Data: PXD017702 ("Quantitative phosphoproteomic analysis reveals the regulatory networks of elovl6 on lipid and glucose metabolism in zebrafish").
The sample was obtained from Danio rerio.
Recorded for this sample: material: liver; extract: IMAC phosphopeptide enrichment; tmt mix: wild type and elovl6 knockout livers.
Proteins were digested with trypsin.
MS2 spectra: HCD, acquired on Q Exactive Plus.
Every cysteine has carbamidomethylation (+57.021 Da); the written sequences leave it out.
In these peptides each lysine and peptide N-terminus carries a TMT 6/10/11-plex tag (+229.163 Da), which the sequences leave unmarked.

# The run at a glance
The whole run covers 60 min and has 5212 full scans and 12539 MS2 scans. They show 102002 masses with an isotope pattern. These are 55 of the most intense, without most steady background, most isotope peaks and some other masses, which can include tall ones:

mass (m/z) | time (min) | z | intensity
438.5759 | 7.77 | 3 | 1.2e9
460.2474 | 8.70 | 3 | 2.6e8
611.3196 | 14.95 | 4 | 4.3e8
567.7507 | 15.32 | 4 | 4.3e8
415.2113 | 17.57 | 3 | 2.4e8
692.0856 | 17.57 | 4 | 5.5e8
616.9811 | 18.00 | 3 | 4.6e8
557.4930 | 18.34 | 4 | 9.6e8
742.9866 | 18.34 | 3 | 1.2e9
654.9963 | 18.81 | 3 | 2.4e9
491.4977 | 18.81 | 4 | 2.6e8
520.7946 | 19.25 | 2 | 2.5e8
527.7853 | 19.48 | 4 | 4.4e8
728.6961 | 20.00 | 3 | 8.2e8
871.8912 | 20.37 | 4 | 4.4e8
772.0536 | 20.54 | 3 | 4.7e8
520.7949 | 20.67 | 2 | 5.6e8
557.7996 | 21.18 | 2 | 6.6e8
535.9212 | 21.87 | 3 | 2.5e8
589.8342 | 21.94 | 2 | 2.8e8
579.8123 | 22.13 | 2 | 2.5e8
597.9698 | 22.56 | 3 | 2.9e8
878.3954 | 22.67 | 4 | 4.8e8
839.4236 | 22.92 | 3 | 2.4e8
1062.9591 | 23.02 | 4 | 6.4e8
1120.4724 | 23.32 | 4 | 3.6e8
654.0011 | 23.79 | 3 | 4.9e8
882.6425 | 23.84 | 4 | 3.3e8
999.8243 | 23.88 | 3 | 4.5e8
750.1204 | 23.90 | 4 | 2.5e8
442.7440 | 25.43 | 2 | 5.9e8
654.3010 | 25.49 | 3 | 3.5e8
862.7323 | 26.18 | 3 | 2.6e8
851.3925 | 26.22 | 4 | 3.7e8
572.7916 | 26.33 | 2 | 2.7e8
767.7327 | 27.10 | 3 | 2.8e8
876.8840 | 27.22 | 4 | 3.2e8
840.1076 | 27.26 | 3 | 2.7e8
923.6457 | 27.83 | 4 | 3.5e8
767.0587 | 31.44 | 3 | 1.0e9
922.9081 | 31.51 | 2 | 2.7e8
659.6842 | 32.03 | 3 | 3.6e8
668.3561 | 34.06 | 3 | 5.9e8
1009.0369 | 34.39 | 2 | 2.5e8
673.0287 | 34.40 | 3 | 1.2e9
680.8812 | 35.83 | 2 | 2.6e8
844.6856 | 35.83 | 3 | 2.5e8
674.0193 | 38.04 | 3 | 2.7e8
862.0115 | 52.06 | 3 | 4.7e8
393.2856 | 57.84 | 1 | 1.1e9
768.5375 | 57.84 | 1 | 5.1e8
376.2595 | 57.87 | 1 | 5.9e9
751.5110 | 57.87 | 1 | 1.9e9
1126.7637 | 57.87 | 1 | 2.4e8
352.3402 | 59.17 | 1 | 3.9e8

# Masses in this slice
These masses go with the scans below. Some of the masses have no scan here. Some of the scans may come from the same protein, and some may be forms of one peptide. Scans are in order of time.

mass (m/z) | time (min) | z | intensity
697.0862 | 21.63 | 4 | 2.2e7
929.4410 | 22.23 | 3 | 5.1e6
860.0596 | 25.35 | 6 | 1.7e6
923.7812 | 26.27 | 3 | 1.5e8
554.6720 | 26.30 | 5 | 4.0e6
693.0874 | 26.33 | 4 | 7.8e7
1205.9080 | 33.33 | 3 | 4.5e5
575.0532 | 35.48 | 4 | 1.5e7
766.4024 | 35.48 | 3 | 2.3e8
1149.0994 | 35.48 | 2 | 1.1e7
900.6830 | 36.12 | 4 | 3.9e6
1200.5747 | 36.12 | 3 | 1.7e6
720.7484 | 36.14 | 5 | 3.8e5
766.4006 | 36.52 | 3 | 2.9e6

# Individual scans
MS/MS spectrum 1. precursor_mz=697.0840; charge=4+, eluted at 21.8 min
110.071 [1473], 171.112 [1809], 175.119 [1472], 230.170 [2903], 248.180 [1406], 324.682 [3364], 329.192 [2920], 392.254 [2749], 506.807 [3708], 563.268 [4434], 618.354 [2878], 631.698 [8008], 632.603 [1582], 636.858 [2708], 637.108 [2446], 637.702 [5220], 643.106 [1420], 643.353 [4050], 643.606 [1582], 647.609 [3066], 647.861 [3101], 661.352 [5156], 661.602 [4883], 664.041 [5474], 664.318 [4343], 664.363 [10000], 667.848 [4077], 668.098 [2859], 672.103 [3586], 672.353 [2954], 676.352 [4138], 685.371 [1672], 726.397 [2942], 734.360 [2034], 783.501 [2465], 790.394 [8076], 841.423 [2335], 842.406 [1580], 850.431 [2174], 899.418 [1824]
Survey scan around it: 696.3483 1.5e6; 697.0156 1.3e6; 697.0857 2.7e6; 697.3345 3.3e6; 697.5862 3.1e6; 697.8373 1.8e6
Proposed peptide: EM(ox)GINPTNTDSNTQSS(ph)PKPGR, 65%; alternatively EM(ox)GINPTNTDSNTQS(ph)SPKPGR, 15%; alternatively EM(ox)GINPTNTDS(ph)NTQSSPKPGR, 5%; alternatively EM(ox)GINPTNTDSNT(ph)QSSPKPGR, 5%
Positional isomers that this scan does not fully resolve.
Fragment annotation for the first candidate: b5 = 790.394, b3 = 563.268, b4 = 676.352, b5-CH4SO = 726.397, y3 = 329.192, whole tag = 230.170, y5++ = 392.254, y5 = 783.501, y14-H3PO4++ = 850.431, y11++ = 734.360, y14++ = 899.418, y11-H3PO4++ = 685.371, y1 = 175.119

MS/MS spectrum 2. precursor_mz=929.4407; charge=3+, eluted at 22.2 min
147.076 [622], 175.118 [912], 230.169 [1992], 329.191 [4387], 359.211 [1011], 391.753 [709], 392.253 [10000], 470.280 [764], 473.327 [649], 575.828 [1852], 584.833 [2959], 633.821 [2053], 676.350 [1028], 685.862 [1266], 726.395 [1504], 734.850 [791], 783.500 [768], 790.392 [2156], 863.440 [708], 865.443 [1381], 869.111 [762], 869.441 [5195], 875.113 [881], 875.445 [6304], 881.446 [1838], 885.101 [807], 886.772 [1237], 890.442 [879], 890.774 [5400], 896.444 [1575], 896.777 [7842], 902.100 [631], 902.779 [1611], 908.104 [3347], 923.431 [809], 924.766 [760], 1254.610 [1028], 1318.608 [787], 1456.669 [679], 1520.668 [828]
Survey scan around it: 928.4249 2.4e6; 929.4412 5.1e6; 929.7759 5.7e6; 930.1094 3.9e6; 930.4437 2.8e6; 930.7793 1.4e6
Proposed peptide: EM(ox)GINPTNTDSN(deam)TQSS(ph)PKPGR, 90%
Fragment annotation: y5++ = 392.253, precursor-H3PO4+++ = 896.777, b6-H2O = 869.441, y3 = 329.191, precursor-CH4SO+++ = 908.104, y9-H3PO4++ = 584.833, b5 = 790.392, y9++ = 633.821, whole tag = 230.169, b5-CH4SO = 726.395, y11-H3PO4++ = 685.862, b4 = 676.350, b10-CH4SO = 1254.610, b1 = 359.211, y1 = 175.118, b12 = 1520.668, precursor-H2O+++ = 923.431, y11++ = 734.850, b10 = 1318.608, y5 = 783.500, y7-H3PO4++ = 470.280, b12-CH4SO = 1456.669

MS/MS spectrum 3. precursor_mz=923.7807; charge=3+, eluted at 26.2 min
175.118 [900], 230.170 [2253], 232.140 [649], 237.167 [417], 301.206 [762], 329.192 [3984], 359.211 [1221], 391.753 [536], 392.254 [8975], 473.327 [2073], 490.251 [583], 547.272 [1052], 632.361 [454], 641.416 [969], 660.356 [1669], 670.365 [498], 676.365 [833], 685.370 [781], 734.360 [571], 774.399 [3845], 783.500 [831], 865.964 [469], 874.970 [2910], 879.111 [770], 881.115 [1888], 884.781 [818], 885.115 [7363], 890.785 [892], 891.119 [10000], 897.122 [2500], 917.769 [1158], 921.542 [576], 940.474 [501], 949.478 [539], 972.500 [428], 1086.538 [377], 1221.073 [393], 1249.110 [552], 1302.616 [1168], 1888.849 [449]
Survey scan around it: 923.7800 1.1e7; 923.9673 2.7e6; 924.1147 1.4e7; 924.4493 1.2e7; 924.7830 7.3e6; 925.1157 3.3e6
Compared with scan 2, this peptide measures about 16.98 Da lighter. Recurring here: scan 2's b1, y1, y3, y5 and y5++.
Proposed peptide: EMGINPTNTDSNTQSS(ph)PKPGR, 80%; alternatively EMGINPTNTDSNTQS(ph)SPKPGR, 10%; alternatively EMGINPTNTDS(ph)NTQSSPKPGR, 5%
Positional isomers that this scan does not fully resolve.
Fragment annotation for the first candidate: precursor-H3PO4+++ = 891.119, y5++ = 392.254, y3 = 329.192, b5 = 774.399, whole tag = 230.170, b4 = 660.356, b1 = 359.211, b10 = 1302.616, precursor-H2O+++ = 917.769, b3 = 547.272, y1 = 175.118, y5 = 783.500, y11-H3PO4++ = 685.370, y2 = 232.140, b2 = 490.251, y11++ = 734.360, b20-H3PO4++ = 1249.110, y16-H3PO4++ = 949.478, a4 = 632.361, b16-H3PO4 = 1888.849, b7 = 972.500, b18++ = 1221.073, b8 = 1086.538

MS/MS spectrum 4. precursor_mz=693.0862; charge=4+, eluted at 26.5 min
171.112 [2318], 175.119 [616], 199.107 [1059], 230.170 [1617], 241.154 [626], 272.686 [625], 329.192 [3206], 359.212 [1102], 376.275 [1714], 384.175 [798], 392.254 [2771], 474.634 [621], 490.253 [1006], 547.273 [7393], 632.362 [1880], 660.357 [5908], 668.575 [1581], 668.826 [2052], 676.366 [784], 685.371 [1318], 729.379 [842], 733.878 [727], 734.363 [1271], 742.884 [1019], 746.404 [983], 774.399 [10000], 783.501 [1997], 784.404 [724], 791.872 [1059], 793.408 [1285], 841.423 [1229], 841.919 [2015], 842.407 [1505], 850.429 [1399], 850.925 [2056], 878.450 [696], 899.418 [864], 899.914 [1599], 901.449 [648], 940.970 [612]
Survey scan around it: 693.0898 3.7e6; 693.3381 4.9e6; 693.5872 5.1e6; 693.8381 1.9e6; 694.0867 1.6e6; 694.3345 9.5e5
Compared with scan 2, the neutral mass is about 16.98 Da lighter. Recurring here: that scan's b1, y1, y3, y5 and y5++.
Proposed peptide: EMGINPTNTDSNTQSS(ph)PKPGR, 70%; alternatively EMGINPTNTDSNTQS(ph)SPKPGR, 10%; alternatively EMGINPTNTDS(ph)NTQSSPKPGR, 10%; alternatively EMGINPTNTDSNT(ph)QSSPKPGR, 5%
Positional isomers that this scan does not fully resolve.
Fragment annotation for the first candidate: b5 = 774.399, b3 = 547.273, b4 = 660.357, y3 = 329.192, y5++ = 392.254, int GI = 171.112, y14-H3PO4++ iso1 = 850.925, y5 = 783.501, a4 = 632.362, whole tag = 230.170, y14++ iso1 = 899.914, y14-H3PO4++ = 850.429, y11-H3PO4++ = 685.371, y13-H3PO4++ = 793.408, y11++ = 734.363, b1 = 359.212, int PT = 199.107, y12++ = 791.872, y12-H3PO4++ = 742.884, b2 = 490.253, a5 = 746.404, y14++ = 899.418, y1 = 175.119

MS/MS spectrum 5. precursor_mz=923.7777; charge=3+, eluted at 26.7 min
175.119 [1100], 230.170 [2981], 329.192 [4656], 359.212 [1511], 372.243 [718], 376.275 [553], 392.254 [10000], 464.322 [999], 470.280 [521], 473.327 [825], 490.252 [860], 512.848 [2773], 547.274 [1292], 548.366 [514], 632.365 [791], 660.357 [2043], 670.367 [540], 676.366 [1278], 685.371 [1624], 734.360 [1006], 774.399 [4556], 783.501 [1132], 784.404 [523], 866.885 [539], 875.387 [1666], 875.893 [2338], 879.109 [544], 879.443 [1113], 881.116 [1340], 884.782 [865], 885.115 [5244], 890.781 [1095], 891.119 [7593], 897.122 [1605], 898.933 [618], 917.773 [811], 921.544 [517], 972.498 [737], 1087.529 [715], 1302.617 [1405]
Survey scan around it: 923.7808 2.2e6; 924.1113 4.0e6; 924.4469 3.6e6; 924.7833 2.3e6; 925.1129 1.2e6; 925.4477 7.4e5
Against scan 2, this peptide measures about 16.99 Da lighter. The peaks in common include scan 2's b1, y1, y3, y5 and y5++.
Proposed peptide: EMGINPTNTDSNTQSS(ph)PKPGR, 85%; alternatively EMGINPTNTDSNTQS(ph)SPKPGR, 10%
Positional isomers that this scan does not fully resolve.
Fragment annotation for the first candidate: y5++ = 392.254, precursor-H3PO4+++ = 891.119, y3 = 329.192, b5 = 774.399, whole tag = 230.170, b4 = 660.357, y11-H3PO4++ = 685.371, b1 = 359.212, b10 = 1302.617, b3 = 547.274, y5 = 783.501, y1 = 175.119, y11++ = 734.360, b2 = 490.252, precursor-H2O+++ = 917.773, a4 = 632.365, b7 = 972.498, y7-H3PO4++ = 470.280

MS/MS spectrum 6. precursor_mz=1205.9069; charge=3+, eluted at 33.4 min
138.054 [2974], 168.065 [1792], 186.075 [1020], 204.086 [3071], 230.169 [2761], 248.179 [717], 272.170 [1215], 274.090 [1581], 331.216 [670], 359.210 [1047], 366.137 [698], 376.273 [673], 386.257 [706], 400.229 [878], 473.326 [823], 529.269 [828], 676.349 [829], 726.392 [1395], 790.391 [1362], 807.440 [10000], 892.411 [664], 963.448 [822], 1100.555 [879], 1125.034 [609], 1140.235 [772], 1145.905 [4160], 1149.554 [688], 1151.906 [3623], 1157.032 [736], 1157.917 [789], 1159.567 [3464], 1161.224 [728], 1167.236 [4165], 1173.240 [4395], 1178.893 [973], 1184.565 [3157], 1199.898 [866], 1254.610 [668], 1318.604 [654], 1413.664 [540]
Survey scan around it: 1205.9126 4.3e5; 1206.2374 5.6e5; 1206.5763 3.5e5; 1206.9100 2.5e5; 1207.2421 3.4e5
Proposed peptide: EM(ox)GINPTNTDSNTQSS(ph)PKPVASFEEQPR, 65%; alternatively EM(ox)GINPTNTDSNTQS(ph)SPKPVASFEEQPR, 10%; alternatively EM(ox)GINPTNTDS(ph)NTQSSPKPVASFEEQPR, 10%; alternatively EM(ox)GINPTNTDSNT(ph)QSSPKPVASFEEQPR, 5%
Positional isomers that this scan does not fully resolve.
Fragment annotation for the first candidate: y12++ = 807.440, precursor-H3PO4+++ = 1173.240, y10 = 1159.567, precursor-CH4SO+++ = 1184.565, whole tag = 230.169, b5-CH4SO = 726.392, b5 = 790.391, y2 = 272.170, b1 = 359.210, y18-H3PO4++ = 1100.555, y3 = 400.229, precursor-H2O+++ = 1199.898, b4 = 676.349, y4 = 529.269, y8 = 963.448, y18++ = 1149.554, a1 = 331.216, b10-CH4SO = 1254.610, y7 = 892.411, b10 = 1318.604, y23++ = 1413.664

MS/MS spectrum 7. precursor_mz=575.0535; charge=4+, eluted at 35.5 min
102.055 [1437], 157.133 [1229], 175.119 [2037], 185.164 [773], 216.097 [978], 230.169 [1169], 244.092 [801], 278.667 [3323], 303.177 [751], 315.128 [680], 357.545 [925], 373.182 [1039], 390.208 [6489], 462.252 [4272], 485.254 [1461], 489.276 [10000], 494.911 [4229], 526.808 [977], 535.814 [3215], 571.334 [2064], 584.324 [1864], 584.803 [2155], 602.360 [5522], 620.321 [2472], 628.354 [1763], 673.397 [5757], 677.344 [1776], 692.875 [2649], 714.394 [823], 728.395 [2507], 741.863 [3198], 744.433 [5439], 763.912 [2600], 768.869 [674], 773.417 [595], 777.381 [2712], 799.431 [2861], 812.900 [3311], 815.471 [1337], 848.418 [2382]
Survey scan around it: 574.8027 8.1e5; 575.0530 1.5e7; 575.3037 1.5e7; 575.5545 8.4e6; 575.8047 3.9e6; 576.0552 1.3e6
Proposed peptide: GES(ph)VEKANEAAALVSQR, 99%
Fragment annotation: y4 = 489.276, y3 = 390.208, y6 = 673.397, y5 = 602.360, y7 = 744.433, b11++ = 812.900, b6-H3PO4++ = 535.814, b9++ = 741.863, b12-H3PO4++ = 799.431, b10++ = 777.381, b9-H3PO4++ = 692.875, b11-H3PO4++ = 763.912, b10-H3PO4++ = 728.395, b7++ = 620.321, b12++ = 848.418, b6++ = 584.803, b7-H3PO4++ = 571.334, y1 = 175.119, b4-H3PO4 = 584.324, b8++ = 677.344, b8-H3PO4++ = 628.354, b3-H3PO4 = 485.254, E immonium = 102.055, y8 = 815.471, whole tag = 230.169, y3-NH3 = 373.182, int SQ = 216.097, int NE = 244.092, y2 = 303.177, int ANE = 315.128, b10-NH3++ = 768.869

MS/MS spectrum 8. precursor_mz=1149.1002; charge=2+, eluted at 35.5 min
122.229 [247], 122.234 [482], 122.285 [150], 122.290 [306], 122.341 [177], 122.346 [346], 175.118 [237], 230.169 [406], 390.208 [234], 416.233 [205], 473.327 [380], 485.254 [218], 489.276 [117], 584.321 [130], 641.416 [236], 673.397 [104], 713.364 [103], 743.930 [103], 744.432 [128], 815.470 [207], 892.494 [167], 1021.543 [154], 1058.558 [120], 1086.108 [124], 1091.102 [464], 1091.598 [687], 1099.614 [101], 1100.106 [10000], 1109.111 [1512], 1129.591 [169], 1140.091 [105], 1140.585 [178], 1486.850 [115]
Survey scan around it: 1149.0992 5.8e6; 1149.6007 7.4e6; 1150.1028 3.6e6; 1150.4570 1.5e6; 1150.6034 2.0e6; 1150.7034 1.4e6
The same neutral mass as scan 7, in a different charge state and at about the same time. The peaks in common include scan 7's y1, y3, y4, y6, y7 and y8.
Proposed peptide: GES(ph)VEKANEAAALVSQR, 99%
Fragment annotation: precursor-H3PO4++ = 1100.106, whole tag = 230.169, y1 = 175.118, y3 = 390.208, b3-H3PO4 = 485.254, y8 = 815.470, b2 = 416.233, precursor-NH3++ = 1140.585, y11 = 1129.591, y15-H3PO4++ = 892.494, b4-H3PO4 = 584.321, y7 = 744.432, y10 = 1058.558, y4 = 489.276, y12 = 1486.850, precursor-H2O++ = 1140.091, y6 = 673.397, y12++ = 743.930, b5-H3PO4 = 713.364

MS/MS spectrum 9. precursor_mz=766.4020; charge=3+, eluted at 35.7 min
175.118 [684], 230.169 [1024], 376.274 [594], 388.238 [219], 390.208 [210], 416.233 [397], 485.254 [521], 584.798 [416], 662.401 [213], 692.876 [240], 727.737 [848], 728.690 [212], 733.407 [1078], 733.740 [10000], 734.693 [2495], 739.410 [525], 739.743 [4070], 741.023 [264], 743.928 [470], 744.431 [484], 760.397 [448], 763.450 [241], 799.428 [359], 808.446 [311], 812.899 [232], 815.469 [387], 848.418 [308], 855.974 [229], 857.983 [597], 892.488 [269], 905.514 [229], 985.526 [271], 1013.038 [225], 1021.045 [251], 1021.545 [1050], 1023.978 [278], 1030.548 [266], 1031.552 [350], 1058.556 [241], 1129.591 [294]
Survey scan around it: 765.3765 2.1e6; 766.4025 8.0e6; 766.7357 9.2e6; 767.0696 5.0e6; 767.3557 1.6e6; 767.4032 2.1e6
Same neutral mass as scan 7, in a different charge state and at about the same time. Shared peaks include that scan's b6++, b11++, b12++, y1, y3, y7 and y8.
Proposed peptide: GES(ph)VEKANEAAALVSQR, 99%
Fragment annotation: precursor-H3PO4+++ = 733.740, whole tag = 230.169, y1 = 175.118, y14++ = 857.983, b3-H3PO4 = 485.254, y7 = 744.431, y12++ = 743.928, precursor-H2O+++ = 760.397, b6++ = 584.798, b2 = 416.233, y8 = 815.469, b12-H3PO4++ = 799.428, y13++ = 808.446, b12++ = 848.418, y11 = 1129.591, y15-H3PO4++ = 892.488, y10 = 1058.556, b9-H3PO4++ = 692.876, b11++ = 812.899, b13-H3PO4++ = 855.974, a2 = 388.238, y3 = 390.208

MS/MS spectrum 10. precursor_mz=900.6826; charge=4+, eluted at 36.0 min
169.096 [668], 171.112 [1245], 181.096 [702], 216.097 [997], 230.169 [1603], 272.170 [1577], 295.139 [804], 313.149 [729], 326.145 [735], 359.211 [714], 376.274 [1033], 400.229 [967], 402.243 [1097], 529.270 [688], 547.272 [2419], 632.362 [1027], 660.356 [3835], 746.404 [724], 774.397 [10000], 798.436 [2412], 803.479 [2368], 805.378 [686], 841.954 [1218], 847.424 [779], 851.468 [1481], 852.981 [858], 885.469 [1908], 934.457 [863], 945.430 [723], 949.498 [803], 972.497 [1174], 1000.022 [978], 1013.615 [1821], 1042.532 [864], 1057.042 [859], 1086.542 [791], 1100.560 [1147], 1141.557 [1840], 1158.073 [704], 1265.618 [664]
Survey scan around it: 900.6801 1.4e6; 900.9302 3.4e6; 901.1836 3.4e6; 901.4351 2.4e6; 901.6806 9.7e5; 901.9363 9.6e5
Proposed peptide: EMGINPTNTDSNTQSSPKPVAS(ph)FEEQPR, 99%
Fragment annotation: b5 = 774.397, b4 = 660.356, b3 = 547.272, y12-H3PO4++ = 798.436, y14-H3PO4++ = 885.469, y10-H3PO4 = 1141.557, whole tag = 230.169, y2 = 272.170, int GI = 171.112, y13-H3PO4++ = 841.954, b7 = 972.497, y18-H3PO4++ = 1100.560, a4 = 632.362, int TN = 216.097, y16-H3PO4++ = 1000.022, y3 = 400.229, y14++ = 934.457, y17-H3PO4++ = 1057.042, int NPT-H2O = 295.139, y15-H3PO4++ = 949.498, b8 = 1086.542, y12++ = 847.424, int NPT = 313.149, a5 = 746.404, y8-H3PO4 = 945.430, b1 = 359.211, y19-H3PO4++ = 1158.073, y4 = 529.270, y6 = 805.378, y21-H3PO4++ = 1265.618

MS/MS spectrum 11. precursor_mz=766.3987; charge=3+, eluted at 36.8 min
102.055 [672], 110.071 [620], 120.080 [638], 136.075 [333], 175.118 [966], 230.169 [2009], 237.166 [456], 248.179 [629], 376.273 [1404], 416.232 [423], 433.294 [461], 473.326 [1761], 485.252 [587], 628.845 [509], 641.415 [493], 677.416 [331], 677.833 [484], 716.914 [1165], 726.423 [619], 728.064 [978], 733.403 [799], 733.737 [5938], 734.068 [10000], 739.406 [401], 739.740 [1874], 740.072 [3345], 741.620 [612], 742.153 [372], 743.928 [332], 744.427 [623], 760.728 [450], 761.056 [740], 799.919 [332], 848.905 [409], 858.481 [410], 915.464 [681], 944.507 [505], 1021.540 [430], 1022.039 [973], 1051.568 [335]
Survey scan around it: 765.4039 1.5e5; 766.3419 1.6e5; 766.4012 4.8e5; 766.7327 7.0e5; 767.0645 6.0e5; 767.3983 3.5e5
Same precursor as scan 9. Recurring here: that scan's b2, y1, y7 and y12++.
Proposed peptide: GES(ph)VEKANEAAALVSQR, 90%
Fragment annotation: precursor-H3PO4+++ iso1 = 734.068, precursor-H3PO4+++ = 733.737, whole tag = 230.169, y1 = 175.118, precursor-NH3+++ iso1 = 761.056, E immonium = 102.055, y7 = 744.427, y7-H2O = 726.423, b3-H3PO4 = 485.252, y9 = 944.507, precursor-NH3+++ = 760.728, b2 = 416.232, y13-NH3++ = 799.919, y12++ = 743.928

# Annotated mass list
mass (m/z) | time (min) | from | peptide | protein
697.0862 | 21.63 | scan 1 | EM(ox)GINPTNTDSNTQSS(ph)PKPGR (site uncertain) | dbnlb
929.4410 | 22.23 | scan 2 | EM(ox)GINPTNTDSN(deam)TQSS(ph)PKPGR | dbnlb
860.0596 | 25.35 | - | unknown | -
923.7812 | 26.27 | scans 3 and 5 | EMGINPTNTDSNTQSS(ph)PKPGR (site uncertain) | dbnlb
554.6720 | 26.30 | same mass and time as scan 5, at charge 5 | EMGINPTNTDSNTQSS(ph)PKPGR (site uncertain) | dbnlb
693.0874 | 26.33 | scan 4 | EMGINPTNTDSNTQSS(ph)PKPGR (site uncertain) | dbnlb
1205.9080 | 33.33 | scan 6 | EM(ox)GINPTNTDSNTQSS(ph)PKPVASFEEQPR (site uncertain) | a variant or close relative of dbnlb
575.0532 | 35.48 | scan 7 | GES(ph)VEKANEAAALVSQR | dbnlb
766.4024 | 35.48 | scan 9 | GES(ph)VEKANEAAALVSQR | dbnlb
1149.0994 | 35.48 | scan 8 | GES(ph)VEKANEAAALVSQR | dbnlb
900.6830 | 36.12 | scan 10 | EMGINPTNTDSNTQSSPKPVAS(ph)FEEQPR | a variant or close relative of dbnlb
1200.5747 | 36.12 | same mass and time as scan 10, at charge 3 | EMGINPTNTDSNTQSSPKPVAS(ph)FEEQPR | a variant or close relative of dbnlb
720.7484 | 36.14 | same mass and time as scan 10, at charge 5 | EMGINPTNTDSNTQSSPKPVAS(ph)FEEQPR | a variant or close relative of dbnlb
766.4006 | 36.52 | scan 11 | GES(ph)VEKANEAAALVSQR | dbnlb

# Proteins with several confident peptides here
- Scans 1, 2, 3, 4, 5, 6, 7, 8, 9, 10 and 11: 3 peptides of Drebrin-like b (dbnlb, F1QIB3) or of its close relatives.